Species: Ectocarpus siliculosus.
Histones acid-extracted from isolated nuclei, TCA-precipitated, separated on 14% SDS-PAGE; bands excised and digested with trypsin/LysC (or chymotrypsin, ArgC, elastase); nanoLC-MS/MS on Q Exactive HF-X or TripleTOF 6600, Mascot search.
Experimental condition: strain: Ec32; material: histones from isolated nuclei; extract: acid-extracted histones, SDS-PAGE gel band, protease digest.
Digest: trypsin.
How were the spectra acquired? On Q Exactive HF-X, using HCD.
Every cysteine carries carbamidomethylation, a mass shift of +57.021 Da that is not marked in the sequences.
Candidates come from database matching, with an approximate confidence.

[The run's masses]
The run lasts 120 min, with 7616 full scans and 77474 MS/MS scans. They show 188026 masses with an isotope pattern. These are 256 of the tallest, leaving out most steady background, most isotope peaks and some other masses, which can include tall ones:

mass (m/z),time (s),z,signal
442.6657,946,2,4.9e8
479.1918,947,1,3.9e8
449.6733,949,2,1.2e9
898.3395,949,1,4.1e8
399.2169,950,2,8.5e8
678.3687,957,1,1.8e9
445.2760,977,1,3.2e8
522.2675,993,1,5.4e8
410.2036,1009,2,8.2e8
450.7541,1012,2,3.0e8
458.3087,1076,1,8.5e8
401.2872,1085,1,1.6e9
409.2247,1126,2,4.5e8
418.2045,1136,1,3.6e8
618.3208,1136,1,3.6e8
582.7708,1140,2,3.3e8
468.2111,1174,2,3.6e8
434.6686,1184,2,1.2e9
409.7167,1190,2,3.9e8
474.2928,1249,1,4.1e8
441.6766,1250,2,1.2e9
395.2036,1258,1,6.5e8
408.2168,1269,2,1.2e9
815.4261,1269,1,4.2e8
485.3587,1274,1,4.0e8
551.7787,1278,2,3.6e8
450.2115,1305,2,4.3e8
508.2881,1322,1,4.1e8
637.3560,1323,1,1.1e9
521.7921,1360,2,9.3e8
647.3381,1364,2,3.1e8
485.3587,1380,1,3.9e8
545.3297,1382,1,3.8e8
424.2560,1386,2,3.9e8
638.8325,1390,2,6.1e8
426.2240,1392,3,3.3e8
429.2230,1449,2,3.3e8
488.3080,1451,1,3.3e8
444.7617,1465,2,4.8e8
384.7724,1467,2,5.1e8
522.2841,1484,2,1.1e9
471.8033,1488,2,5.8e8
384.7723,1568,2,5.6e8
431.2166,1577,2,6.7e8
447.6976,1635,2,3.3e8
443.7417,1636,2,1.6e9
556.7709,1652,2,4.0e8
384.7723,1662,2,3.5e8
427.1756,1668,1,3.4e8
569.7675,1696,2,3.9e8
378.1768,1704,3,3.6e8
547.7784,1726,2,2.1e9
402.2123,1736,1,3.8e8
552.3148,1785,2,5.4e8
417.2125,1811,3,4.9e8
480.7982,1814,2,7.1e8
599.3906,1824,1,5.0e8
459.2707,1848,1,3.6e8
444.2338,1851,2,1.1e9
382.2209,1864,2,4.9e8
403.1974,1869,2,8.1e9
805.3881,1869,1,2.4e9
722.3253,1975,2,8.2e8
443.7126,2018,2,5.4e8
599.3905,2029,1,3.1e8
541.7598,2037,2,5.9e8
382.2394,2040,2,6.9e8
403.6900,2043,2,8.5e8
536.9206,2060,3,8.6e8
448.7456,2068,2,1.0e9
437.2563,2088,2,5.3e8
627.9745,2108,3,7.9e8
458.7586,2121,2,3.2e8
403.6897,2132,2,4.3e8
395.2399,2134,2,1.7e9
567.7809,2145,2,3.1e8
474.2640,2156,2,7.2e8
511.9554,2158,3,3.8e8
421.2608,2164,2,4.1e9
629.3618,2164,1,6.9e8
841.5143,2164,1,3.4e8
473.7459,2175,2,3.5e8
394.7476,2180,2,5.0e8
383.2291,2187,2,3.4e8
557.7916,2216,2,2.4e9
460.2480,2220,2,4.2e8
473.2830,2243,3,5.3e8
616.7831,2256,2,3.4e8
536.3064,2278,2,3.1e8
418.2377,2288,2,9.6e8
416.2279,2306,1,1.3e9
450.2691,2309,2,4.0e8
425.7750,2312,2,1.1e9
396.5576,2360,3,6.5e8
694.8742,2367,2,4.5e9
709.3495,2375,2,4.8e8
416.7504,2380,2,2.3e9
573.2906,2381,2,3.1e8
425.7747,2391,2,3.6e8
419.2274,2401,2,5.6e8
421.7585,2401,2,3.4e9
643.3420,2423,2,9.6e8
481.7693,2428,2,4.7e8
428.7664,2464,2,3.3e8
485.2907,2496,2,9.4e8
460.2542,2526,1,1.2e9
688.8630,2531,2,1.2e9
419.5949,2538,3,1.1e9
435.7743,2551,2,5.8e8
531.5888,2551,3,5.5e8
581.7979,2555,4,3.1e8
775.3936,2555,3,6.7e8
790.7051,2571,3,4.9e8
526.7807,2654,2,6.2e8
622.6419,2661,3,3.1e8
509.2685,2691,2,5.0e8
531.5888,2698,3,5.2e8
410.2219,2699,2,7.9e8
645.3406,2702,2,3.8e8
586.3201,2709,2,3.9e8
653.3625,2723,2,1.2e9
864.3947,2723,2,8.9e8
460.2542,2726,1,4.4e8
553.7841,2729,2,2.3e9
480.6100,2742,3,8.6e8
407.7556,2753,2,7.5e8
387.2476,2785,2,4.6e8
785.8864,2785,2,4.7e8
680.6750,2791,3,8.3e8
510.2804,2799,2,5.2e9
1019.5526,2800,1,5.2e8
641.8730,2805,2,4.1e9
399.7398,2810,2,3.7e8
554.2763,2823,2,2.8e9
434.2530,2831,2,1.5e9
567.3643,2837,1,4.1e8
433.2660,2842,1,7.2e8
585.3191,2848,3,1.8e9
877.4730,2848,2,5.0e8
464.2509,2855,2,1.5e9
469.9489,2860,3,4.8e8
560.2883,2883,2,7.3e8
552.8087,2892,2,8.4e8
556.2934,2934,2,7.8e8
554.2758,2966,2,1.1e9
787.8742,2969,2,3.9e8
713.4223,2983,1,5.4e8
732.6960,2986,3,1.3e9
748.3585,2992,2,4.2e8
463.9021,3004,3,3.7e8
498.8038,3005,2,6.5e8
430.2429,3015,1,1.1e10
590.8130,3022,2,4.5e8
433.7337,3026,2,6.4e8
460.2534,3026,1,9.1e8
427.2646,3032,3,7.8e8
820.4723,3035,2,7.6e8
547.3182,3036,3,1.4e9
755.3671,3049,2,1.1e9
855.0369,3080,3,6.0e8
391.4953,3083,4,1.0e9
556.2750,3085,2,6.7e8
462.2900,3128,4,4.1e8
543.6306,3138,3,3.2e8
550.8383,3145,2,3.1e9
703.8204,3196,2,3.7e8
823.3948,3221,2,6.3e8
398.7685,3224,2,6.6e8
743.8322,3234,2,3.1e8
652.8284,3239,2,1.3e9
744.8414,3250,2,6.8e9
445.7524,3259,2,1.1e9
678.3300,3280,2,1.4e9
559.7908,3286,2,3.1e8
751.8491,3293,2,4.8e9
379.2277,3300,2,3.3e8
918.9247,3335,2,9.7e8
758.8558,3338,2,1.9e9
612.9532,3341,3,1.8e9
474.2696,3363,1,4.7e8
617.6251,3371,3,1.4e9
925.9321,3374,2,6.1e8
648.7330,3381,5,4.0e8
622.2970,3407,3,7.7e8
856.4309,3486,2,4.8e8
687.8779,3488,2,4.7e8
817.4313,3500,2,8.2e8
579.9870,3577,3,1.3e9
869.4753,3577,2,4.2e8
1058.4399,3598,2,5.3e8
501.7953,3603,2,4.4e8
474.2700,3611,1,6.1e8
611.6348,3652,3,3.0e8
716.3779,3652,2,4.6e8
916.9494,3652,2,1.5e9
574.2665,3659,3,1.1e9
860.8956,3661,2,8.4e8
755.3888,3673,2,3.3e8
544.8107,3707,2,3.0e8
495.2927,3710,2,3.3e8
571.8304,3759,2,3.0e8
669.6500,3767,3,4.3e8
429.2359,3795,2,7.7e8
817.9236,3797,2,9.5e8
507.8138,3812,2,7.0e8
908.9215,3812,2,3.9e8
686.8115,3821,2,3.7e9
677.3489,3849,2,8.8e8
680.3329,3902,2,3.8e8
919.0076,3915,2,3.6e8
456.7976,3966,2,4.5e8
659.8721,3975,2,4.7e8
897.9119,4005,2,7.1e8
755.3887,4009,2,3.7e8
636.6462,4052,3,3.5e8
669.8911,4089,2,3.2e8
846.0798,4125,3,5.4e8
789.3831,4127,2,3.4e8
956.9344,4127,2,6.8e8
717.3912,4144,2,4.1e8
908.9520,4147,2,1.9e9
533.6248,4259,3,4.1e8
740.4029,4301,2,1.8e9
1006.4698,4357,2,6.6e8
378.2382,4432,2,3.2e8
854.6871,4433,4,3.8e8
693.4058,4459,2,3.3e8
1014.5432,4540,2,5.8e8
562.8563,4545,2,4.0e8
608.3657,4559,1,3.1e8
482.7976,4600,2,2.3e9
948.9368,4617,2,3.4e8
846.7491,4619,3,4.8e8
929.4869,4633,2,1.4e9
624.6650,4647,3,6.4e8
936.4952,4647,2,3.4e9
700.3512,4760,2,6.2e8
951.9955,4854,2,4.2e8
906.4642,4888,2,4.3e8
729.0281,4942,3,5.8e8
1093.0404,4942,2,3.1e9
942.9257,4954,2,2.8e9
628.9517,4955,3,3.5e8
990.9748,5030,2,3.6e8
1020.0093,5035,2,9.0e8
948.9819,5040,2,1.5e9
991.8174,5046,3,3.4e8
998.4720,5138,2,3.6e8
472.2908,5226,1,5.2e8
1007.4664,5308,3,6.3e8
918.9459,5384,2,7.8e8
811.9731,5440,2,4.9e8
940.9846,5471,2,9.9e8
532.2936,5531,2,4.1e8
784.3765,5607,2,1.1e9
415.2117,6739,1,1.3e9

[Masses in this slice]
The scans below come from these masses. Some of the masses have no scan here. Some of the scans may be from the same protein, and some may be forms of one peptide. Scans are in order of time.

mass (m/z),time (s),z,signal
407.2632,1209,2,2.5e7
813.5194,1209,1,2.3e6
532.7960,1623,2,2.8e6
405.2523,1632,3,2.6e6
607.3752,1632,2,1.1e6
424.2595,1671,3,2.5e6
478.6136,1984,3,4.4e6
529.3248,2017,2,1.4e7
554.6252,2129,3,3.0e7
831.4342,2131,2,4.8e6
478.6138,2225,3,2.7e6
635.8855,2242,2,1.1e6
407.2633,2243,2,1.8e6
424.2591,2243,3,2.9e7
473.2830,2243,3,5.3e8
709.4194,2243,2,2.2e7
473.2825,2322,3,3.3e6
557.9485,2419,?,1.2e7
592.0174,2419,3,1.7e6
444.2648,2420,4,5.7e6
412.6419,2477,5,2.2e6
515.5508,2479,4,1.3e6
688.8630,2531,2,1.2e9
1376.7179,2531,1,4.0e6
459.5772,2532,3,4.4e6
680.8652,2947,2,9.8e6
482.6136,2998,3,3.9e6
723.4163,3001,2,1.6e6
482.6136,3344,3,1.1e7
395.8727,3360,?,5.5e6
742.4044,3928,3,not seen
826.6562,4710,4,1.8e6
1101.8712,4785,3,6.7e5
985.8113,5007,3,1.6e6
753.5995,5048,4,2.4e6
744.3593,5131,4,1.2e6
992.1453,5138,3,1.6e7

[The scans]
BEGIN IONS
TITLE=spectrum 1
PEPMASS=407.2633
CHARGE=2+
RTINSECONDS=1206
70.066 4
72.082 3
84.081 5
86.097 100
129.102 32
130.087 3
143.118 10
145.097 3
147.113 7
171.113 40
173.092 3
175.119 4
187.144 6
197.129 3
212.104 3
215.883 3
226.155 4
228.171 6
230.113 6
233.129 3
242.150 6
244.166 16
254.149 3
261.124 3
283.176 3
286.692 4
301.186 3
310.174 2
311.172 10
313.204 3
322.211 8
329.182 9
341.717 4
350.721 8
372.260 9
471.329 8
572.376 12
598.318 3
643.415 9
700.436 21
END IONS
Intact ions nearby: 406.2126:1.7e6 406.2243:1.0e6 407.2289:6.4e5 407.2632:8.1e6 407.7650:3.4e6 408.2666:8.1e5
Peptide call: LGATVKPK [99%]
From: Ribulose bisphosphate carboxylase large chain (rbcL, D1J7D6)
Fragment ions:
y1: 147.113
y2: 244.166
y3: 372.260
y4: 471.329
y5: 572.376
y5++: 286.692
y6: 643.415
y6++: 322.211
y7: 700.436
y7++: 350.721
b2: 171.113
b3: 242.150
y1-H2O: 129.102
y1-NH3: 130.087
y2-H2O: 226.155
y6-H2O++: 313.204
y7-H2O++: 341.717
a2: 143.118
internal-AT-CO: 145.097
internal-AT: 173.092
internal-GAT-H2O: 212.104
internal-VK: 228.171
internal-GAT: 230.113
internal-GATV: 329.182
immonium P: 70.066
immonium V: 72.082
immonium K-NH3: 84.081
immonium L/I: 86.097

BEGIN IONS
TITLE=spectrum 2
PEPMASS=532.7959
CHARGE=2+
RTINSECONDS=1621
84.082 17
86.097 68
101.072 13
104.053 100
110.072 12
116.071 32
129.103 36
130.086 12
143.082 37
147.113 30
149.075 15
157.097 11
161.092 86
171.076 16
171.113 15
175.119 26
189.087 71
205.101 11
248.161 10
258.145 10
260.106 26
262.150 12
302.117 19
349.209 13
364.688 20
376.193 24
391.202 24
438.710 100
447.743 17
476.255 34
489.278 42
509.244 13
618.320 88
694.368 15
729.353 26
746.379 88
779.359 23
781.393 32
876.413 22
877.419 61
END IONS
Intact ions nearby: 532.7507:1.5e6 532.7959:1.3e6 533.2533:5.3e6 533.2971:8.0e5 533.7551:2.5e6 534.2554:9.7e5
Peptide call: LGLSGKNYGR [99%]
From: Ribulose bisphosphate carboxylase large chain (rbcL, D1J7D6)
Fragment ions:
y1: 175.119
y4: 509.244
y6: 694.368
y7: 781.393
y7++: 391.202
y8++: 447.743
y9++: 476.255
b2: 171.113
immonium K-NH3: 84.082
immonium L/I: 86.097
Another precursor seems to contribute: STMQELNSR, charge 2, m/z 533.25; its peaks: b2 189.087, y2 262.150, y3 376.193, y4 489.278, y5 618.320, y6 746.379, y7 877.419

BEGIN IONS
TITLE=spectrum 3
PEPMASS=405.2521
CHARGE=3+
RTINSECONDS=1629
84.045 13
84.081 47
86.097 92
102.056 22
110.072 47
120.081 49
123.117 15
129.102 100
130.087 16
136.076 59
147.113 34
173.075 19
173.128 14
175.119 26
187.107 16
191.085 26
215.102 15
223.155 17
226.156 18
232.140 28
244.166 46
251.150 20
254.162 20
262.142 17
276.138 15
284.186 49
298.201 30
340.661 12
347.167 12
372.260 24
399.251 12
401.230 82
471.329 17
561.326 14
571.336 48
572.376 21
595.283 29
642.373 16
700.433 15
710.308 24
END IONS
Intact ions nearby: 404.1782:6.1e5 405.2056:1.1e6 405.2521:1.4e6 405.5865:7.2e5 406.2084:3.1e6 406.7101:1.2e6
Compared with scan 1, this peptide measures about 400.22 Da heavier. Shared peaks include that scan's y1, y2, y3, y4, y5 and y7. Moved by the same mass: scan 1's b2 to 571.336 (b5 here), b3 to 642.373 (b6 here).
Peptide call: RPFLGATVKPK [99%]
From: Ribulose bisphosphate carboxylase large chain (rbcL, D1J7D6)
Fragment ions:
y1: 147.113
y2: 244.166
y3: 372.260
y4: 471.329
y5: 572.376
y7: 700.433
b2: 254.162
b3: 401.230
b5: 571.336
b6: 642.373
y1-H2O: 129.102
y1-NH3: 130.087
y2-H2O: 226.156
parent-H2O+++: 399.251
immonium K-NH3: 84.081
immonium L/I: 86.097
immonium F: 120.081

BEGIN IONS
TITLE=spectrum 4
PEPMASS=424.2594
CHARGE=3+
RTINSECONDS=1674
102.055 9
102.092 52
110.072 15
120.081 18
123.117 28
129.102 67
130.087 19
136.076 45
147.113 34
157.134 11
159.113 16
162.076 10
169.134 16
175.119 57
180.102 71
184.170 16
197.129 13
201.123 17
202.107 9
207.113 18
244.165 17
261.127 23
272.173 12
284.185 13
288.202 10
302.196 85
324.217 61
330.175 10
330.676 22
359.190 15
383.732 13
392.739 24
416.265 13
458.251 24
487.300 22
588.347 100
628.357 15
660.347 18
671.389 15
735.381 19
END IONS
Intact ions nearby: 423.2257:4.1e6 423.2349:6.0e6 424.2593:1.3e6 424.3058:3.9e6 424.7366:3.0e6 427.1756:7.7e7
Relative to scan 3, this peptide measures about 57.02 Da heavier. Shared peaks include scan 3's y1 and y2. Shifted by that mass: that scan's b3 to 458.251 (b4 here), b5 to 628.357 (b6 here).
Peptide call: GRPFLGATVKPK [80%]; anything else [20%]
From: Ribulose bisphosphate carboxylase large chain (rbcL, D1J7D6), if the peptide is right
Fragment ions:
y1: 147.113
y2: 244.165
b4: 458.251
b6: 628.357
y1-H2O: 129.102
y1-NH3: 130.087
immonium F: 120.081

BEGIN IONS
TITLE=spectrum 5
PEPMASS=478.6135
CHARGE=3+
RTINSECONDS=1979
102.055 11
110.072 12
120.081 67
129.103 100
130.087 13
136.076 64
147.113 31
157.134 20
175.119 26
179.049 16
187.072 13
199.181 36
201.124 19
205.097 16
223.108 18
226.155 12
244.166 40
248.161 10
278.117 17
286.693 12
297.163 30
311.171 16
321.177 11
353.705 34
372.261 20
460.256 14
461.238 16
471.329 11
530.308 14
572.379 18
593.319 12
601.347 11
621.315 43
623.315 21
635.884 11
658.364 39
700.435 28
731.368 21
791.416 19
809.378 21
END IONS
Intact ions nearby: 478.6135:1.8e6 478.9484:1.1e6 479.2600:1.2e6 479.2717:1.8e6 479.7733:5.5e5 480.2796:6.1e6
Compared with scan 3, this peptide measures about 220.08 Da heavier. Recurring here: that scan's y1, y2, y3, y4, y5 and y7. Moved by the same mass: scan 3's b3 to 621.315 (b5 here), b5 to 791.416 (b7 here).
Peptide call: FGRP(ox)FLGATVKPK [65%]; anything else [35%]
From: Ribulose bisphosphate carboxylase large chain (rbcL, D1J7D6), if the peptide is right
Fragment ions:
y1: 147.113
y2: 244.166
y3: 372.261
y4: 471.329
y5: 572.379
y5++: 286.693
y7: 700.435
b2: 205.097
b5: 621.315
b7: 791.416
y1-H2O: 129.103
y1-NH3: 130.087
y2-H2O: 226.155
a5: 593.319
internal-RP(ox)FL: 530.308
immonium F: 120.081

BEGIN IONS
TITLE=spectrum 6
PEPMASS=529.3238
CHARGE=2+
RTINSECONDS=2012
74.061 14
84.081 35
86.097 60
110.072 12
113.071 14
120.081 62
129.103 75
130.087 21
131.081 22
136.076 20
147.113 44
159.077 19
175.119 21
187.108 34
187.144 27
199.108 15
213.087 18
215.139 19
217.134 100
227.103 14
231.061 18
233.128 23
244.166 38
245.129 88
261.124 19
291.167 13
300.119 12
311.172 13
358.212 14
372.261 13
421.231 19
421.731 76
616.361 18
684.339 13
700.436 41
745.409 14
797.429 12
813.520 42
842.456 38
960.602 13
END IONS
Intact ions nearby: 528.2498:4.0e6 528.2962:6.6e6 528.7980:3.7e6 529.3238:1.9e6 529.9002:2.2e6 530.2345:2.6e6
Compared with scan 3, this peptide measures about 156.10 Da lighter. The peaks in common include scan 3's y1, y2, y3 and y7. Moved by the same mass: scan 3's b3 to 245.129 (b2 here).
Peptide call: PFLGATVKPK [99%]
From: Ribulose bisphosphate carboxylase large chain (rbcL, D1J7D6)
Fragment ions:
y1: 147.113
y2: 244.166
y3: 372.261
y7: 700.436
y8: 813.520
b2: 245.129
b3: 358.212
y1-H2O: 129.103
y1-NH3: 130.087
a2: 217.134
immonium T: 74.061
immonium K-NH3: 84.081
immonium L/I: 86.097
immonium F: 120.081

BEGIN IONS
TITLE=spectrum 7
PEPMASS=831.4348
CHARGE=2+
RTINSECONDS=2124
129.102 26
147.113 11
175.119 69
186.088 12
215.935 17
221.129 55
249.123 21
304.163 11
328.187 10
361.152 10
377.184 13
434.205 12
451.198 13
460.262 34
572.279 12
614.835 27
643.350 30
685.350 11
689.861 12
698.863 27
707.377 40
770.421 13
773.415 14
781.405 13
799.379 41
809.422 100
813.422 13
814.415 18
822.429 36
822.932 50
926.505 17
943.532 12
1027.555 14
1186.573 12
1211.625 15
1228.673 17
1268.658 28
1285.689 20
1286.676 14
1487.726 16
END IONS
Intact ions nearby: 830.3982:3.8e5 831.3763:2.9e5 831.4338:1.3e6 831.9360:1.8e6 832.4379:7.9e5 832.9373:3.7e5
Peptide call: TFQGP(ox)ATGVVVERER [75%]; anything else [25%]
From: Ribulose bisphosphate carboxylase large chain (rbcL, D1J7D6), if the peptide is right
Fragment ions:
y1: 175.119
y2: 304.163
y3: 460.262
y8: 943.532
y11: 1228.673
y11++: 614.835
y12: 1285.689
y12++: 643.350
y13++: 707.377
b2: 249.123
b3: 377.184
b4: 434.205
y4-NH3: 572.279
y6-NH3: 770.421
y8-NH3: 926.505
y9-NH3: 1027.555
y11-NH3: 1211.625
y12-NH3: 1268.658
y13-NH3++: 698.863
a2: 221.129
parent-H2O++: 822.429
parent-NH3++: 822.932
internal-QG: 186.088
internal-VVE: 328.187

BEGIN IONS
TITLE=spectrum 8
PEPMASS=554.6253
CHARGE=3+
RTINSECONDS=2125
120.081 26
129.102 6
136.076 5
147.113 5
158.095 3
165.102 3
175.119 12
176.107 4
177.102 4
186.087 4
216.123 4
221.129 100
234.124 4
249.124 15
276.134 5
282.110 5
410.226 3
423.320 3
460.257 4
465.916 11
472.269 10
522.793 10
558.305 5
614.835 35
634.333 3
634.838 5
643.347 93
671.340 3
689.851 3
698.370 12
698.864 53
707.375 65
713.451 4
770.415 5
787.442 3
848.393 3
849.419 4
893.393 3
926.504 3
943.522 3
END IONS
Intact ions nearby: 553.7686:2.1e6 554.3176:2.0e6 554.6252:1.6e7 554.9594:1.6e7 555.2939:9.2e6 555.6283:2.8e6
Peptide call: TFQGP(ox)ATGVVVERER [75%]; anything else [25%]
From: Ribulose bisphosphate carboxylase large chain (rbcL, D1J7D6), if the peptide is right
Fragment ions:
y1: 175.119
y6: 787.442
y8: 943.522
y8++: 472.269
y9++: 522.793
y11++: 614.835
y12++: 643.347
y13++: 707.375
b2: 249.124
y1-NH3: 158.095
y5-NH3: 671.340
y6-NH3: 770.415
y8-NH3: 926.504
y12-NH3++: 634.838
y13-H2O++: 698.370
y13-NH3++: 698.864
a2: 221.129
internal-QG: 186.087
internal-FQ: 276.134
immonium F: 120.081

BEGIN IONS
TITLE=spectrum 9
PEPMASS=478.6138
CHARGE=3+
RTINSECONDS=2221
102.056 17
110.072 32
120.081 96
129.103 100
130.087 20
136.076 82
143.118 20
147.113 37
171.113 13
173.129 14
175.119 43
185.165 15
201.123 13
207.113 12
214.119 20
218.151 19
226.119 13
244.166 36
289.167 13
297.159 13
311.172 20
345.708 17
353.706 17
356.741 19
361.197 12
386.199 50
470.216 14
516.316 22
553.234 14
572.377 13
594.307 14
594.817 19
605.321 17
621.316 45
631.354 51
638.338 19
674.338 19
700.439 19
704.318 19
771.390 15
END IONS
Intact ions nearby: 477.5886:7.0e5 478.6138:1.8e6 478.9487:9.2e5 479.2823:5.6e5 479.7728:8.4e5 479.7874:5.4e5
Compared with scan 3, the neutral mass is about 220.09 Da heavier. Recurring here: that scan's y1, y2, y5 and y7. Moved by the same mass: scan 3's b3 to 621.316 (b5 here).
Peptide call: FGRP(ox)FLGATVKPK [70%]; anything else [30%]
From: Ribulose bisphosphate carboxylase large chain (rbcL, D1J7D6), if the peptide is right
Fragment ions:
y1: 147.113
y2: 244.166
y5: 572.377
y7: 700.439
b3: 361.197
b5: 621.316
y1-H2O: 129.103
y1-NH3: 130.087
immonium F: 120.081

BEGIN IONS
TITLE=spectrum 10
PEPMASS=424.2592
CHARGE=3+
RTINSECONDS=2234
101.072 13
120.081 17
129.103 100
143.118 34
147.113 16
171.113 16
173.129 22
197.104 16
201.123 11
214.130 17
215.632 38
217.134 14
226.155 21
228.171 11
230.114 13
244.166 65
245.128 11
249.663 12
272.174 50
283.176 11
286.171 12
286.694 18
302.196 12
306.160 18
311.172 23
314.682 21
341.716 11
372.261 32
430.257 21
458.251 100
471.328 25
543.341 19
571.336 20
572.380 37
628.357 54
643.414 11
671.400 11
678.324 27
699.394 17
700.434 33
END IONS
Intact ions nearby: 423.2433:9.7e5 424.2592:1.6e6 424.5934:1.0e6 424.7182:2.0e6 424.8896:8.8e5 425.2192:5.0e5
Compared with scan 3, the neutral mass is about 57.02 Da heavier. Recurring here: that scan's y1, y2, y3, y4, y5 and y7. Shifted by that mass: that scan's b3 to 458.251 (b4 here), b5 to 628.357 (b6 here), b6 to 699.394 (b7 here).
Peptide call: GRPFLGATVKPK [99%]
From: Ribulose bisphosphate carboxylase large chain (rbcL, D1J7D6)
Fragment ions:
y1: 147.113
y2: 244.166
y3: 372.261
y4: 471.328
y5: 572.380
y5++: 286.694
y6: 643.414
y7: 700.434
b2: 214.130
b4: 458.251
b5: 571.336
b5++: 286.171
b6: 628.357
b6++: 314.682
b7: 699.394
y1-H2O: 129.103
y2-H2O: 226.155
y7-H2O++: 341.716
b2-NH3: 197.104
a4: 430.257
a5: 543.341
a7: 671.400
internal-LG-CO: 143.118
internal-LG: 171.113
internal-TV-CO: 173.129
internal-TV: 201.123
internal-PF-CO: 217.134
internal-VK: 228.171
internal-GAT: 230.114
internal-PF: 245.128
immonium F: 120.081

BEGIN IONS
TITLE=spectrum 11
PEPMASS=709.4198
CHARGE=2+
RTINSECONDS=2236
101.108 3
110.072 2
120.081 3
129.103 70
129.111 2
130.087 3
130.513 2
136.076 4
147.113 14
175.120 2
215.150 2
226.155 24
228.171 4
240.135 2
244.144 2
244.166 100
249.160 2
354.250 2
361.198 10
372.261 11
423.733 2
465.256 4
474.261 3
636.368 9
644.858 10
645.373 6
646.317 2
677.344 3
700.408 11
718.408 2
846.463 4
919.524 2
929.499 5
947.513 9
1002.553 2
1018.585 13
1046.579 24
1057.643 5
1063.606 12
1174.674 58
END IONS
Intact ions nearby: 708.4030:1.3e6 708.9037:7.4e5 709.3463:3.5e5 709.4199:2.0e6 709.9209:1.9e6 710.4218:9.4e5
Relative to scan 10, this peptide measures about 147.07 Da heavier. The two peak together, so the shorter may have broken off the longer in the ion source. The peaks in common include scan 10's y1, y2 and y3. Moved by the same mass: that scan's b2 to 361.198 (b3 here), b5 to 718.408 (b6 here), b7 to 846.463 (b8 here).
Peptide call: FGRPFLGATVKPK [99%]
From: Ribulose bisphosphate carboxylase large chain (rbcL, D1J7D6)
Fragment ions:
y1: 147.113
y2: 244.166
y3: 372.261
y10: 1057.643
b3: 361.198
b6: 718.408
b8: 846.463
b8++: 423.733
b9: 947.513
b9++: 474.261
b10: 1046.579
b11: 1174.674
b12++: 636.368
y1-H2O: 129.103
y1-NH3: 130.087
y2-H2O: 226.155
y3-H2O: 354.250
b9-H2O: 929.499
b9-H2O++: 465.256
a10: 1018.585
parent-H2O++: 700.408
internal-VK: 228.171
immonium K: 101.108
immonium F: 120.081

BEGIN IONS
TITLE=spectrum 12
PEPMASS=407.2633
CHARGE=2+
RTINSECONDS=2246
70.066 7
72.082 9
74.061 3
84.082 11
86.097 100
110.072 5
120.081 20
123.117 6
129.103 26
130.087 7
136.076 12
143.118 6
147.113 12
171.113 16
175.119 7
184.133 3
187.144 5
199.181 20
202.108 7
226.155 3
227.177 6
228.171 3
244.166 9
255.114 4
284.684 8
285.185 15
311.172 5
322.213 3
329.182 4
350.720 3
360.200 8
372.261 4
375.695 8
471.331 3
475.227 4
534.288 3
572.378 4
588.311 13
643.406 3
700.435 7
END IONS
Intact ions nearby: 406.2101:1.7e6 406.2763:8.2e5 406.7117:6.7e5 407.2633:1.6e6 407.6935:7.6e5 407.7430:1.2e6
The same precursor as scan 1, but 17 min later. Shared peaks include scan 1's y1, y2, y3, y4, y5, y6++, y7 and y7++.
Peptide call: LGATVKPK [99%]
From: Ribulose bisphosphate carboxylase large chain (rbcL, D1J7D6)
Fragment ions:
y1: 147.113
y2: 244.166
y3: 372.261
y4: 471.331
y5: 572.378
y6++: 322.213
y7: 700.435
y7++: 350.720
b2: 171.113
y1-H2O: 129.103
y1-NH3: 130.087
y2-H2O: 226.155
a2: 143.118
internal-VK: 228.171
internal-GATV: 329.182
immonium P: 70.066
immonium V: 72.082
immonium T: 74.061
immonium K-NH3: 84.082
immonium L/I: 86.097

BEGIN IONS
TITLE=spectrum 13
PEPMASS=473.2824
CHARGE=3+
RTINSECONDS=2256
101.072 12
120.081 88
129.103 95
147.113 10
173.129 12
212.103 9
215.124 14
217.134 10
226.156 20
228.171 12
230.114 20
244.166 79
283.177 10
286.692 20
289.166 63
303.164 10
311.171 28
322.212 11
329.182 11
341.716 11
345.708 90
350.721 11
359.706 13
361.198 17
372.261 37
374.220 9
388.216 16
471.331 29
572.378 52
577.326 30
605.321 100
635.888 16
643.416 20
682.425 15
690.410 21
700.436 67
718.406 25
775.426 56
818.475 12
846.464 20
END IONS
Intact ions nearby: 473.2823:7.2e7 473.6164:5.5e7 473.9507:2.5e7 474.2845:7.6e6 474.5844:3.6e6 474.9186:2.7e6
The same neutral mass as scan 11, in a different charge state and at about the same time. Shared peaks include scan 11's b3, b6, b8, y1, y2 and y3.
Peptide call: FGRPFLGATVKPK [99%]
From: Ribulose bisphosphate carboxylase large chain (rbcL, D1J7D6)
Fragment ions:
y1: 147.113
y2: 244.166
y3: 372.261
y4: 471.331
y5: 572.378
y5++: 286.692
y6: 643.416
y6++: 322.212
y7: 700.436
y7++: 350.721
y12++: 635.888
b3: 361.198
b5: 605.321
b5++: 303.164
b6: 718.406
b6++: 359.706
b7: 775.426
b7++: 388.216
b8: 846.464
y1-H2O: 129.103
y2-H2O: 226.156
y7-H2O: 682.425
y7-H2O++: 341.716
a5: 577.326
a6: 690.410
internal-GAT-H2O: 212.103
internal-VK: 228.171
internal-GAT: 230.114
internal-GATV: 329.182
immonium F: 120.081

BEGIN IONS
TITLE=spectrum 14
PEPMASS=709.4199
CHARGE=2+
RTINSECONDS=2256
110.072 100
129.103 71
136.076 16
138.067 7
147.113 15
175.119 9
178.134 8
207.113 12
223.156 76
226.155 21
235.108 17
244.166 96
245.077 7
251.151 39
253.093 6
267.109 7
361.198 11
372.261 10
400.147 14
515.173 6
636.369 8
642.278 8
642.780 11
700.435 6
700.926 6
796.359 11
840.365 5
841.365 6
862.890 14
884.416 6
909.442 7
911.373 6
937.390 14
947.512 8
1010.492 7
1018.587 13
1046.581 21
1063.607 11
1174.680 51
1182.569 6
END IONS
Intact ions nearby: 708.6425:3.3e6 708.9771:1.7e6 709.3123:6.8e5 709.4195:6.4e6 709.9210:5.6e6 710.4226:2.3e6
Same neutral mass as scan 13, at another charge and at about the same time. The peaks in common include scan 13's b3, y1, y2, y3 and y7.
Peptide call: FGRPFLGATVKPK [99%]
From: Ribulose bisphosphate carboxylase large chain (rbcL, D1J7D6)
Fragment ions:
y1: 147.113
y2: 244.166
y3: 372.261
y7: 700.435
b3: 361.198
b9: 947.512
b10: 1046.581
b11: 1174.680
b12++: 636.369
y1-H2O: 129.103
y2-H2O: 226.155
a10: 1018.587

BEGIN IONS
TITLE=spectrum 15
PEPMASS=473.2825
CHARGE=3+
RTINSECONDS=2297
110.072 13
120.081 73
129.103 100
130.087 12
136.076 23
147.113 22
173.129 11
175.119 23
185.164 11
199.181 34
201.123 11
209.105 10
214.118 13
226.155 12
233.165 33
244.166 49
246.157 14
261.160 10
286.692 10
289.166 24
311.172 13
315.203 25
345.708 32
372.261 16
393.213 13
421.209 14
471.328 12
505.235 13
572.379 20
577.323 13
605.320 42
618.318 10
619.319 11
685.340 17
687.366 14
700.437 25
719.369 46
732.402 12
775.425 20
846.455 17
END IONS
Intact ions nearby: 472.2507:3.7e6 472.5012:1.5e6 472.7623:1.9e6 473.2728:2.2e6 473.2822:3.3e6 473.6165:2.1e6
The same precursor as scan 13. Recurring here: scan 13's b8, y1, y2, y3, y4, y5, y5++ and y7.
Peptide call: FGRPFLGATVKPK [99%]
From: Ribulose bisphosphate carboxylase large chain (rbcL, D1J7D6)
Fragment ions:
y1: 147.113
y2: 244.166
y3: 372.261
y4: 471.328
y5: 572.379
y5++: 286.692
y7: 700.437
b5: 605.320
b7: 775.425
b8: 846.455
y1-H2O: 129.103
y1-NH3: 130.087
y2-H2O: 226.155
a5: 577.323
immonium F: 120.081

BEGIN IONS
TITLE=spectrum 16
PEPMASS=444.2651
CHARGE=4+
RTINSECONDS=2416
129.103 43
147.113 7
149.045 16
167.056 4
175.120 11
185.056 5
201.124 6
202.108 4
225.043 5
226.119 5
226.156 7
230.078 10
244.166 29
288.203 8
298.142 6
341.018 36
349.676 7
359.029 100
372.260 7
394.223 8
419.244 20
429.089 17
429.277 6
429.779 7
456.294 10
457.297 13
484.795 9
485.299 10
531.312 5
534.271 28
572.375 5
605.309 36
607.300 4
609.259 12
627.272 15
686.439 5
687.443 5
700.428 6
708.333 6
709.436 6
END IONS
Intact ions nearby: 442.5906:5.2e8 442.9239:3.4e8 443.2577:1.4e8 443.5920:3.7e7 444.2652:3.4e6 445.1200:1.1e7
Against scan 15, this peptide measures about 356.21 Da heavier. Recurring here: scan 15's y1, y2, y3, y5 and y7.
Peptide call: LDKFGRPFLGATVKPK [90%]
From: Ribulose bisphosphate carboxylase large chain (rbcL, D1J7D6)
Fragment ions:
y1: 147.113
y2: 244.166
y3: 372.260
y5: 572.375
y7: 700.428
y1-H2O: 129.103
y2-H2O: 226.156
a2: 201.124

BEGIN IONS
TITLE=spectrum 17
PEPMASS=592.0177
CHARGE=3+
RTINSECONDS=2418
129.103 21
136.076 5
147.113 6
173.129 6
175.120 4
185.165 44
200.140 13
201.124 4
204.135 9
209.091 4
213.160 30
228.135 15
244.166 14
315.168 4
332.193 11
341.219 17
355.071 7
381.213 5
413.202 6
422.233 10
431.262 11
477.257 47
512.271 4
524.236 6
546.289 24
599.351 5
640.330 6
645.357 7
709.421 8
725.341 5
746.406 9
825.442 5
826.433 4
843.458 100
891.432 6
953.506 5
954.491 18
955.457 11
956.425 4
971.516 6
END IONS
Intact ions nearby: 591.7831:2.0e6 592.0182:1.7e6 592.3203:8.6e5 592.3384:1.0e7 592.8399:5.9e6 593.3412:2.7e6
Peptide call: LDKFGRPFLGATVKPK [60%]; anything else [40%]
From: Ribulose bisphosphate carboxylase large chain (rbcL, D1J7D6), if the peptide is right
Fragment ions:
y1: 147.113
y2: 244.166
y13++: 709.421
y1-H2O: 129.103
a2: 201.124

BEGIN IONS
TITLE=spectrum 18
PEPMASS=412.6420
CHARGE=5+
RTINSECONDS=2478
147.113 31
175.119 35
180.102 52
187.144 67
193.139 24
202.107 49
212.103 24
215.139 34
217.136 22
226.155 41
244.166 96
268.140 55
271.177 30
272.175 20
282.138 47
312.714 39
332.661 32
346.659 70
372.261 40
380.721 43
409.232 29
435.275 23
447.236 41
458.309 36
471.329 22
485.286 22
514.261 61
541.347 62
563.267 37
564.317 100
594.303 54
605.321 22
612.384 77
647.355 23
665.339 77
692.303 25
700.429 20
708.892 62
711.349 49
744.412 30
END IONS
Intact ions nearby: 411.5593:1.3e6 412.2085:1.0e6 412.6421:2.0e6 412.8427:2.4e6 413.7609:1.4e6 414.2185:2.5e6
Relative to scan 16, the neutral mass is about 285.14 Da heavier. Shared peaks include that scan's y1, y2 and y3.
Peptide call: ERLDKFGRPFLGATVKPK [90%]
From: Ribulose bisphosphate carboxylase large chain (rbcL, D1J7D6)
Fragment ions:
y1: 147.113
y2: 244.166
y3: 372.261
y4: 471.329
b4: 514.261
b12++: 708.892
b13++: 744.412
y2-H2O: 226.155
b2-H2O: 268.140

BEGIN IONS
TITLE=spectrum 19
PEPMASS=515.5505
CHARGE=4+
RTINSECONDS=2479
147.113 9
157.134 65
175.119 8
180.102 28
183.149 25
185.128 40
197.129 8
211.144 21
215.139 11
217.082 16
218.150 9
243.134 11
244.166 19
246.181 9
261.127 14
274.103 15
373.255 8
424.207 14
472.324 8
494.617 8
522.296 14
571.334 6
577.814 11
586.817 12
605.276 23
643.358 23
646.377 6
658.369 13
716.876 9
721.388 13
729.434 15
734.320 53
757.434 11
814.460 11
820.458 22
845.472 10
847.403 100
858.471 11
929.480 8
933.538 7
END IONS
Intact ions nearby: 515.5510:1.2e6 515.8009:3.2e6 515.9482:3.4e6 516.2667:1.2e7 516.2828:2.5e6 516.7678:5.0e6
Peptide call: ERLDKFGRPFLGATVKPK [60%]; anything else [40%]
From: Ribulose bisphosphate carboxylase large chain (rbcL, D1J7D6), if the peptide is right
Fragment ions:
y1: 147.113
y2: 244.166
y6+++: 215.139

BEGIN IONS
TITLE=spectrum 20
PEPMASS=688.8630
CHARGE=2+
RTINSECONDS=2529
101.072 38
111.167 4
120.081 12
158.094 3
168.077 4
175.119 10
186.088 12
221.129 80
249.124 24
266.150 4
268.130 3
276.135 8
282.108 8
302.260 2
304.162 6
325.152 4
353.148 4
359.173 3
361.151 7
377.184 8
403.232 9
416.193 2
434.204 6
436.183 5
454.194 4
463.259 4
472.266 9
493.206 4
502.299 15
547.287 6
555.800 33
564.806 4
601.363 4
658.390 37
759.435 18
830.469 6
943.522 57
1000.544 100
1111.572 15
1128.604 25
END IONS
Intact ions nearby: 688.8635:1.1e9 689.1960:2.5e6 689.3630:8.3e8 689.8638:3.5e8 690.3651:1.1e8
Peptide call: TFQGP(ox)ATGVVVER [90%]
From: Ribulose bisphosphate carboxylase large chain (rbcL, D1J7D6)
Fragment ions:
y1: 175.119
y2: 304.162
y3: 403.232
y4: 502.299
y5: 601.363
y6: 658.390
y7: 759.435
y8: 830.469
y9: 943.522
y9++: 472.266
y10: 1000.544
y11: 1128.604
y11++: 564.806
b2: 249.124
b3: 377.184
b4: 434.204
y1-NH3: 158.094
y9-H2O++: 463.259
y11-NH3: 1111.572
y11-H2O++: 555.800
b3-H2O: 359.173
b4-H2O: 416.193
a2: 221.129
internal-QG: 186.088
internal-FQ: 276.135
immonium Q: 101.072
immonium F: 120.081

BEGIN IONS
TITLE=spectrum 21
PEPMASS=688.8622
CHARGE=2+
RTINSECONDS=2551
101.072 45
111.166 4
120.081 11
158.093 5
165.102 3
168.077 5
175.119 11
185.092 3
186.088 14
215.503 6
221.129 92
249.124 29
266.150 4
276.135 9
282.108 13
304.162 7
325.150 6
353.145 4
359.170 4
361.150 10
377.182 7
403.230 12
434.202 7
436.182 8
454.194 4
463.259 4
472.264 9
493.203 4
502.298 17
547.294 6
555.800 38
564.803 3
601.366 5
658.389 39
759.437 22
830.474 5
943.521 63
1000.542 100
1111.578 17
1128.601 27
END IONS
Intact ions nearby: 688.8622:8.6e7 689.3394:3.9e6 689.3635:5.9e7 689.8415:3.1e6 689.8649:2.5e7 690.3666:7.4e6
Same precursor as scan 20 and at about the same time. Recurring here: scan 20's y6, y7, y8, y9, y9++, y10, y11 and y11++.
Peptide call: TFQGP(ox)ATGVVVER [90%]
From: Ribulose bisphosphate carboxylase large chain (rbcL, D1J7D6)
Fragment ions:
y1: 175.119
y2: 304.162
y3: 403.230
y4: 502.298
y5: 601.366
y6: 658.389
y7: 759.437
y8: 830.474
y9: 943.521
y9++: 472.264
y10: 1000.542
y11: 1128.601
y11++: 564.803
b2: 249.124
b3: 377.182
b4: 434.202
y1-NH3: 158.093
y9-H2O++: 463.259
y11-NH3: 1111.578
y11-H2O++: 555.800
b3-H2O: 359.170
a2: 221.129
internal-P(ox)A: 185.092
internal-QG: 186.088
internal-FQ: 276.135
immonium Q: 101.072
immonium F: 120.081

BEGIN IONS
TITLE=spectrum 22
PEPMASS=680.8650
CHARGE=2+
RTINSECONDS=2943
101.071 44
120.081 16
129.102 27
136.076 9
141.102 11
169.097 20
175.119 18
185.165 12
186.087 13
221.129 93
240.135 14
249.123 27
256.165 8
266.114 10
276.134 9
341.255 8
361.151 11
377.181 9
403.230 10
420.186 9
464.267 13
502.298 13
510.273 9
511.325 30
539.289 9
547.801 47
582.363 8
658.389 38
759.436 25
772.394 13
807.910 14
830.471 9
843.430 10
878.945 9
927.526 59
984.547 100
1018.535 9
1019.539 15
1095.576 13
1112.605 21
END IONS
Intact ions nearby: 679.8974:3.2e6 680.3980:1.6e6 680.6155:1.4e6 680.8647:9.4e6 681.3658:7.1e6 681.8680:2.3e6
Relative to scan 21, the neutral mass is about 15.99 Da lighter. Recurring here: scan 21's b2, b3, y1, y3, y4, y6, y7 and y8. Shifted by that mass, divided by the ion's charge: scan 21's y9 to 927.526, y9++ to 464.267, y10 to 984.547, y11 to 1112.605.
Peptide call: TFQGPATGVVVER [99%]
From: Ribulose bisphosphate carboxylase large chain (rbcL, D1J7D6)
Fragment ions:
y1: 175.119
y3: 403.230
y4: 502.298
y6: 658.389
y7: 759.436
y8: 830.471
y9: 927.526
y9++: 464.267
y10: 984.547
y11: 1112.605
b2: 249.123
b3: 377.181
y11-NH3: 1095.576
y11-H2O++: 547.801
a2: 221.129
internal-PA-CO: 141.102
internal-PA: 169.097
internal-QG: 186.087
internal-GVV: 256.165
internal-FQ: 276.134
immonium Q: 101.071
immonium F: 120.081

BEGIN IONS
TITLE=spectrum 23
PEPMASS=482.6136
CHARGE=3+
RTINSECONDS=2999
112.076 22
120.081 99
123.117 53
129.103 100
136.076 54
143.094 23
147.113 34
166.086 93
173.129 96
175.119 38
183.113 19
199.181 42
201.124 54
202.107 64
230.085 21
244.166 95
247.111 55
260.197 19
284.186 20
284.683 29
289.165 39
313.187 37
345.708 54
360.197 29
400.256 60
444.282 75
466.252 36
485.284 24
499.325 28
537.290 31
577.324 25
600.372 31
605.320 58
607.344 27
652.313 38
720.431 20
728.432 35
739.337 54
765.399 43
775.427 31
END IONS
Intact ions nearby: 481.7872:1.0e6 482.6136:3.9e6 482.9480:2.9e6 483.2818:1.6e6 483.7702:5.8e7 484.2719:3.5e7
Compared with scan 15, the neutral mass is about 27.99 Da heavier. The peaks in common include that scan's b5, b7, y1 and y2. Moved by the same mass: scan 15's y3 to 400.256, y4 to 499.325, y5 to 600.372, y7 to 728.432.
Peptide call: FGRPFLGATVK(fo)PK [90%]
From: Ribulose bisphosphate carboxylase large chain (rbcL, D1J7D6)
Fragment ions:
y1: 147.113
y2: 244.166
y3: 400.256
y4: 499.325
y5: 600.372
y7: 728.432
b5: 605.320
b7: 775.427
y1-H2O: 129.103
a5: 577.324
immonium F: 120.081

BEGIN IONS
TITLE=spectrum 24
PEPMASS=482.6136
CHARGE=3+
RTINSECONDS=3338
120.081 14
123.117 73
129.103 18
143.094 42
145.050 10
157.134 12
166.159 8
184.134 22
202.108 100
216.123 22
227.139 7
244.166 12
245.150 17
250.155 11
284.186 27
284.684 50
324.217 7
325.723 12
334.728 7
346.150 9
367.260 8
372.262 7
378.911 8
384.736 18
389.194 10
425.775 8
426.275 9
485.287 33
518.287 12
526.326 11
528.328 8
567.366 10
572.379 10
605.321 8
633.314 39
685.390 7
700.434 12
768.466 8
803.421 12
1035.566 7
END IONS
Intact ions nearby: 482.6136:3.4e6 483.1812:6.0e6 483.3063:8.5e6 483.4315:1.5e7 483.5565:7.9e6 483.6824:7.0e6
Relative to scan 15, the neutral mass is about 27.99 Da heavier. The peaks in common include scan 15's y2, y3, y5 and y7. Shifted by that mass: that scan's b5 to 633.314, b7 to 803.421.
Peptide call: (fo)-FGRPFLGATVKPK [65%]; anything else [35%]
From: Ribulose bisphosphate carboxylase large chain (rbcL, D1J7D6), if the peptide is right
Fragment ions:
y2: 244.166
y3: 372.262
y5: 572.379
y7: 700.434
b3: 389.194
b5: 633.314
b7: 803.421
y1-H2O: 129.103
y2-NH3: 227.139
a5: 605.321
immonium F: 120.081

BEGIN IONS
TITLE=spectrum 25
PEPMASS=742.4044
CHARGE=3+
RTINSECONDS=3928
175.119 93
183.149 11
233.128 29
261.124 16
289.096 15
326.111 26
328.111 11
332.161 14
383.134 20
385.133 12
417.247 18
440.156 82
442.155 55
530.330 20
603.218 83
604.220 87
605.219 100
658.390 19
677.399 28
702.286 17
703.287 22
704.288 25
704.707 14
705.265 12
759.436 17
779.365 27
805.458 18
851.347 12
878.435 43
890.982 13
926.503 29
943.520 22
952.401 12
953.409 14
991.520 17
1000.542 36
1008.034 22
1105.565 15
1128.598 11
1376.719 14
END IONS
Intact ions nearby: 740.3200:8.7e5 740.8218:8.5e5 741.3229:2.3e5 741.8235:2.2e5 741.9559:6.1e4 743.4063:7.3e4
Relative to scan 20, this peptide measures about 848.48 Da heavier. Shared peaks include scan 20's y1, y6, y7, y9, y10 and y11.
Peptide call: IPYAYLKTFQGP(ox)ATGVVVER [75%]; anything else [25%]
From: Ribulose bisphosphate carboxylase large chain (rbcL, D1J7D6), if the peptide is right
Fragment ions:
y1: 175.119
y6: 658.390
y7: 759.436
y9: 943.520
y10: 1000.542
y11: 1128.598
y13: 1376.719
y16++: 890.982
y17++: 926.503
y18++: 1008.034
y19+++: 704.707
a2: 183.149
internal-PYA: 332.161

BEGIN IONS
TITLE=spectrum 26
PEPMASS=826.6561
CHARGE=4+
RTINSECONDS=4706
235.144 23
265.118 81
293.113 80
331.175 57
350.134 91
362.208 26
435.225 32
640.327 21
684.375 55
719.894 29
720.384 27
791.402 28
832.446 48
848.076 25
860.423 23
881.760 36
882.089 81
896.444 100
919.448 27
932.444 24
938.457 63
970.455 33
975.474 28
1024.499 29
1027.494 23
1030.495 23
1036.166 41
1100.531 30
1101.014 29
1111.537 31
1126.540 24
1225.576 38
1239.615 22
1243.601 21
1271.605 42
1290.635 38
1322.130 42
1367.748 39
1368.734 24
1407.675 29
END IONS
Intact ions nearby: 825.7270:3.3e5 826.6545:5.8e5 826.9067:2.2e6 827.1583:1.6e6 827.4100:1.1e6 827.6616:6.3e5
Peptide call: VVYEGLTGGLDFLKDDENINSQPFMRW(diox)K [20%]; VVYEGLTGGLDFLKDDENINSQPFM(diox)RWK [15%]; anything else [65%]
From: Ribulose bisphosphate carboxylase large chain (rbcL, D1J7D6), if the peptide is right
Fragment ions (top candidate):
y6: 896.444
y7: 1024.499
y8: 1111.537
y9: 1225.576
y15++: 970.455
y17++: 1100.531
y21++: 1271.605
y21+++: 848.076
y22++: 1322.130
y22+++: 881.760
y23+++: 919.448
y24+++: 938.457
b3: 362.208
internal-YEG: 350.134
y22+++ isotope: 882.089

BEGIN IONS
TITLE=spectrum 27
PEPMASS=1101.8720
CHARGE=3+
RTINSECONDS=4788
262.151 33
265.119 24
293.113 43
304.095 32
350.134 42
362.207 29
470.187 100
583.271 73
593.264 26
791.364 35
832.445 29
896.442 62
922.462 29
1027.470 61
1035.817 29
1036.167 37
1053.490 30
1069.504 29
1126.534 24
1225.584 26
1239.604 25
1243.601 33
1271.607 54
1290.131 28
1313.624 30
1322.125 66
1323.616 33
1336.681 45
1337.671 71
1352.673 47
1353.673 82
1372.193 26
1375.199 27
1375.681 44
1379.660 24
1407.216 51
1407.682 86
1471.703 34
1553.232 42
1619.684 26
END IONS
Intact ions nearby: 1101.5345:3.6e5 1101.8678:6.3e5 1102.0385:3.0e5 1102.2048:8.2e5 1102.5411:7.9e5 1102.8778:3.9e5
Peptide call: VVYEGLTGGLDFLKDDENINSQPFM(ox)RW(ox)K [30%]; VVYEGLTGGLDFLKDDENINSQP(ox)FM(ox)RWK [10%]; anything else [60%]
From: Ribulose bisphosphate carboxylase large chain (rbcL, D1J7D6), if the peptide is right
Fragment ions (top candidate):
y6: 896.442
y9: 1225.584
y21++: 1271.607
y22++: 1322.125
y25++: 1471.703
y26++: 1553.232
y26+++: 1035.817
b3: 362.207
y6-CH4SO: 832.445
y21-CH4SO++: 1239.604
y22-CH4SO++: 1290.131
y22-NH3++: 1313.624
internal-YEG: 350.134

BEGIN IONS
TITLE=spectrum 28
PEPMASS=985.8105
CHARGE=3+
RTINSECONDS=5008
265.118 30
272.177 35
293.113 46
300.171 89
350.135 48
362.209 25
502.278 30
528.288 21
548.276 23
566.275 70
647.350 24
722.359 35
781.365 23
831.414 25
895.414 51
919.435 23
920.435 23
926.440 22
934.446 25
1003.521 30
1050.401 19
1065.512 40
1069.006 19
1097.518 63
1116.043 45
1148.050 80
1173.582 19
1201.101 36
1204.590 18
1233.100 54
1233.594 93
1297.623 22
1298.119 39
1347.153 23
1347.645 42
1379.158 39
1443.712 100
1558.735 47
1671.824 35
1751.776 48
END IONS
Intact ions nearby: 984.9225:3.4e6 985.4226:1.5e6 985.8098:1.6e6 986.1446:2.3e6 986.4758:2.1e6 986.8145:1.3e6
Peptide call: VVYEGLTGGLDFLKDDE(-h2o)NINSQPFM(ox)R [15%]; VVYEGLTGGLDFLKD(-h2o)DENINSQPFM(ox)R [10%]; VVYEGLTGGLDFLKDD(-h2o)ENINSQPFM(ox)R [10%]; anything else [65%]
From: Ribulose bisphosphate carboxylase large chain (rbcL, D1J7D6), if the peptide is right
Fragment ions (top candidate):
y4: 566.275
y6: 781.365
y7: 895.414
y15++: 926.440
y18++: 1069.006
y19++: 1097.518
y20++: 1148.050
y21++: 1204.590
y22++: 1233.100
y23++: 1297.623
y24++: 1379.158
b3: 362.209
b5: 548.276
y4-CH4SO: 502.278
y7-CH4SO: 831.414
y20-CH4SO++: 1116.043
y22-CH4SO++: 1201.101
y24-CH4SO++: 1347.153
internal-YEG: 350.135
y22++ isotope: 1233.594
y23++ isotope: 1298.119
y24-CH4SO++ isotope: 1347.645

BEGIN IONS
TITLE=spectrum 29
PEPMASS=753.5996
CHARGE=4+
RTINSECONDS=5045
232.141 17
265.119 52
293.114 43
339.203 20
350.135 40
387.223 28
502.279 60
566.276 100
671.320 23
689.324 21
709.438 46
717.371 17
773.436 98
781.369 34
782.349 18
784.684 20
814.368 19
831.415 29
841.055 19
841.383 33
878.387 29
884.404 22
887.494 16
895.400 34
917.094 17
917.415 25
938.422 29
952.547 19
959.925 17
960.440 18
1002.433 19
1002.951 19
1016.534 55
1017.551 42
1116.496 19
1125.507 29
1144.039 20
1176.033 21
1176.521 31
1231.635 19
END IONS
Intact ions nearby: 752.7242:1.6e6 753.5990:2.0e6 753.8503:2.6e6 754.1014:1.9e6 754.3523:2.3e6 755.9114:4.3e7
Peptide call: VVYEGLTGGLDFLKDDENINSQPFM(ox)R plus a calcium ion in place of two protons (+37.947 Da), site not determined [35%]; anything else [65%]
From: Ribulose bisphosphate carboxylase large chain (rbcL, D1J7D6), if the peptide is right
Fragment ions:
y4: 566.276
y6: 781.369
y7: 895.400
y19++: 1125.507
y20++: 1176.033
y22+++: 841.055
y24+++: 938.422
b18++: 1002.433
y4-CH4SO: 502.279
y6-CH4SO: 717.371
y7-CH4SO: 831.415
y7-NH3: 878.387
y19-H2O++: 1116.496
internal-YEG: 350.135
y22+++ isotope: 841.383

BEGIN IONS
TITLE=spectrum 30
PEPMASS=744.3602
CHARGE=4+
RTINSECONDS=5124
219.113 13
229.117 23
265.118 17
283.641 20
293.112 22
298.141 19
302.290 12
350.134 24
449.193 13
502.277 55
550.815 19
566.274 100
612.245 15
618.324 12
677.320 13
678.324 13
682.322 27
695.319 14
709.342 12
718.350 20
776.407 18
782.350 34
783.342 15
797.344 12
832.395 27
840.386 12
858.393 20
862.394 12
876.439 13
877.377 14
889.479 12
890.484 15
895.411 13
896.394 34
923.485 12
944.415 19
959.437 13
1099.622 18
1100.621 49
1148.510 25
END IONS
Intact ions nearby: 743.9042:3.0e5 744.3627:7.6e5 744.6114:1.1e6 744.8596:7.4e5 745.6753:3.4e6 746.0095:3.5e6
Peptide call: VVYEGLTGGLDFLKDDENINSQ(deam)PFM(ox)R [55%]; anything else [45%]
From: Ribulose bisphosphate carboxylase large chain (rbcL, D1J7D6), if the peptide is right
Fragment ions:
y4: 566.274
y4++: 283.641
y5: 695.319
y6: 782.350
y7: 896.394
y14++: 862.394
b9: 876.439
y4-CH4SO: 502.277
y6-CH4SO: 718.350
y7-CH4SO: 832.395
y13-NH3++: 797.344
y20-H2O++: 1148.510
internal-YEG: 350.134

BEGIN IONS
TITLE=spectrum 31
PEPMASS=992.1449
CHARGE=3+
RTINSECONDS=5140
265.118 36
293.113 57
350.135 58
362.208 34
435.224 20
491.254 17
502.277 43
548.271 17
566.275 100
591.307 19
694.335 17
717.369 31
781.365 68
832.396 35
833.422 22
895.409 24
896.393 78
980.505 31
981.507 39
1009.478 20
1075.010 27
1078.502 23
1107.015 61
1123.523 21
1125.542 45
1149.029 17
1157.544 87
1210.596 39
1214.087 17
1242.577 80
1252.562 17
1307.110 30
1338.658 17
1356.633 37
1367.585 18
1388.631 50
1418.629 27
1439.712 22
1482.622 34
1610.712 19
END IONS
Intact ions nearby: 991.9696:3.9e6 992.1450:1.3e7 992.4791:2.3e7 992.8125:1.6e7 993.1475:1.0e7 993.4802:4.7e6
Peptide call: VVYEGLTGGLDFLKDDENIN(deam)SQPFM(ox)R [90%]; VVYEGLTGGLDFLKDDENIN(deam)SQP(ox)FMR [5%]
From: Ribulose bisphosphate carboxylase large chain (rbcL, D1J7D6)
Fragment ions (top candidate):
y4: 566.275
y5: 694.335
y6: 781.365
y7: 896.393
y8: 1009.478
y9: 1123.523
y10: 1252.562
y11: 1367.585
y12: 1482.622
y13: 1610.712
y18++: 1078.502
y19++: 1107.015
y20++: 1157.544
y21++: 1214.087
y23++: 1307.110
y24++: 1388.631
b3: 362.208
b4: 491.254
b5: 548.271
y4-CH4SO: 502.277
y6-CH4SO: 717.369
y7-CH4SO: 832.396
y19-CH4SO++: 1075.010
y20-CH4SO++: 1125.542
y20-NH3++: 1149.029
internal-YE-CO: 265.118
internal-YE: 293.113
internal-YEG: 350.135

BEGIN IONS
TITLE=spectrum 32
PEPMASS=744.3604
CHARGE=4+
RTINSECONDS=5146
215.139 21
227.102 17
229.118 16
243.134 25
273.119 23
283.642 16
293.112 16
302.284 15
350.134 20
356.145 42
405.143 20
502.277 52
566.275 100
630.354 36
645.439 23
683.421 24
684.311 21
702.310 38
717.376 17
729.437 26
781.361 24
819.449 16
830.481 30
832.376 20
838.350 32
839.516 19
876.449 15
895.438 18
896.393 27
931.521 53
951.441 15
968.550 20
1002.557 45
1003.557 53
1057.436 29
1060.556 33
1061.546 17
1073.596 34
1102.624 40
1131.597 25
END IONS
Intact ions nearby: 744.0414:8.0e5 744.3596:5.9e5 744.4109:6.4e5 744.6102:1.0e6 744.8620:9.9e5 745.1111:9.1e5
The same neutral mass as scan 31, in a different charge state and at about the same time. Shared peaks include scan 31's y4, y6 and y7.
Peptide call: VVYEGLTGGLDFLKDDENIN(deam)SQPFM(ox)R [50%]; anything else [50%]
From: Ribulose bisphosphate carboxylase large chain (rbcL, D1J7D6), if the peptide is right
Fragment ions:
y4: 566.275
y4++: 283.642
y6: 781.361
y7: 896.393
b9: 876.449
y4-CH4SO: 502.277

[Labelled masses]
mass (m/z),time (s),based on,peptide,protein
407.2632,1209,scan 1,LGATVKPK,rbcL
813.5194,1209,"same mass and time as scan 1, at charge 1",LGATVKPK,rbcL
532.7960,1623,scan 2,LGLSGKNYGR,rbcL
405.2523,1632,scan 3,RPFLGATVKPK,rbcL
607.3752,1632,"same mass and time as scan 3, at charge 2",RPFLGATVKPK,rbcL
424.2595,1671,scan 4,GRPFLGATVKPK (uncertain),"rbcL, if the peptide is right"
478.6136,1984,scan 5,FGRP(ox)FLGATVKPK (uncertain),"rbcL, if the peptide is right"
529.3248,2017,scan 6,PFLGATVKPK,rbcL
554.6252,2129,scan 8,TFQGP(ox)ATGVVVERER (uncertain),"rbcL, if the peptide is right"
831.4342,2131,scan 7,TFQGP(ox)ATGVVVERER (uncertain),"rbcL, if the peptide is right"
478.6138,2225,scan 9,FGRP(ox)FLGATVKPK (uncertain),"rbcL, if the peptide is right"
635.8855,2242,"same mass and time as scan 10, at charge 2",GRPFLGATVKPK,rbcL
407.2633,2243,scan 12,LGATVKPK,rbcL
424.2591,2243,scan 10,GRPFLGATVKPK,rbcL
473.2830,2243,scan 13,FGRPFLGATVKPK,rbcL
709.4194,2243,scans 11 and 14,FGRPFLGATVKPK,rbcL
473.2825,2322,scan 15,FGRPFLGATVKPK,rbcL
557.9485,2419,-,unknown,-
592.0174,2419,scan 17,LDKFGRPFLGATVKPK (uncertain),"rbcL, if the peptide is right"
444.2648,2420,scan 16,LDKFGRPFLGATVKPK,rbcL
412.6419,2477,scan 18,ERLDKFGRPFLGATVKPK,rbcL
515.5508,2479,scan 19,ERLDKFGRPFLGATVKPK (uncertain),"rbcL, if the peptide is right"
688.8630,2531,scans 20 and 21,TFQGP(ox)ATGVVVER,rbcL
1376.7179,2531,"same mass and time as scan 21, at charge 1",TFQGP(ox)ATGVVVER,rbcL
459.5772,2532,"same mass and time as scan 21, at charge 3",TFQGP(ox)ATGVVVER,rbcL
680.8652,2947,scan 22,TFQGPATGVVVER,rbcL
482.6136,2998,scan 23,FGRPFLGATVK(fo)PK,rbcL
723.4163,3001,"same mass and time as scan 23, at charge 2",FGRPFLGATVK(fo)PK,rbcL
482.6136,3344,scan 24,(fo)-FGRPFLGATVKPK (uncertain),"rbcL, if the peptide is right"
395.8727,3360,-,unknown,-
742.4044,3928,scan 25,IPYAYLKTFQGP(ox)ATGVVVER (uncertain),"rbcL, if the peptide is right"
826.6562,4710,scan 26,VVYEGLTGGLDFLKDDENINSQPFMRW(diox)K (only a guess),"rbcL, if the peptide is right"
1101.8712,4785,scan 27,VVYEGLTGGLDFLKDDENINSQPFM(ox)RW(ox)K (only a guess),"rbcL, if the peptide is right"
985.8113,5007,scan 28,VVYEGLTGGLDFLKDDE(-h2o)NINSQPFM(ox)R (only a guess),"rbcL, if the peptide is right"
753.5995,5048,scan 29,"VVYEGLTGGLDFLKDDENINSQPFM(ox)R plus a calcium ion in place of two protons (+37.947 Da), site not determined (only a guess)","rbcL, if the peptide is right"
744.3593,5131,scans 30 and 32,VVYEGLTGGLDFLKDDENINSQ(deam)PFM(ox)R (uncertain),"rbcL, if the peptide is right"
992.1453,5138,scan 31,VVYEGLTGGLDFLKDDENIN(deam)SQPFM(ox)R (site uncertain),rbcL

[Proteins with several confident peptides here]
- Scans 1, 2, 3, 6, 10, 11, 12, 13, 14, 15, 16, 18, 20, 21, 22, 23 and 31: 10 peptides of Ribulose bisphosphate carboxylase large chain (rbcL, D1J7D6). These scans cover residues 151-217 of its 488 residues. Scans 4, 5, 7, 8, 9, 17, 19, 24, 25, 26, 27, 28, 29, 30 and 32 may belong here too.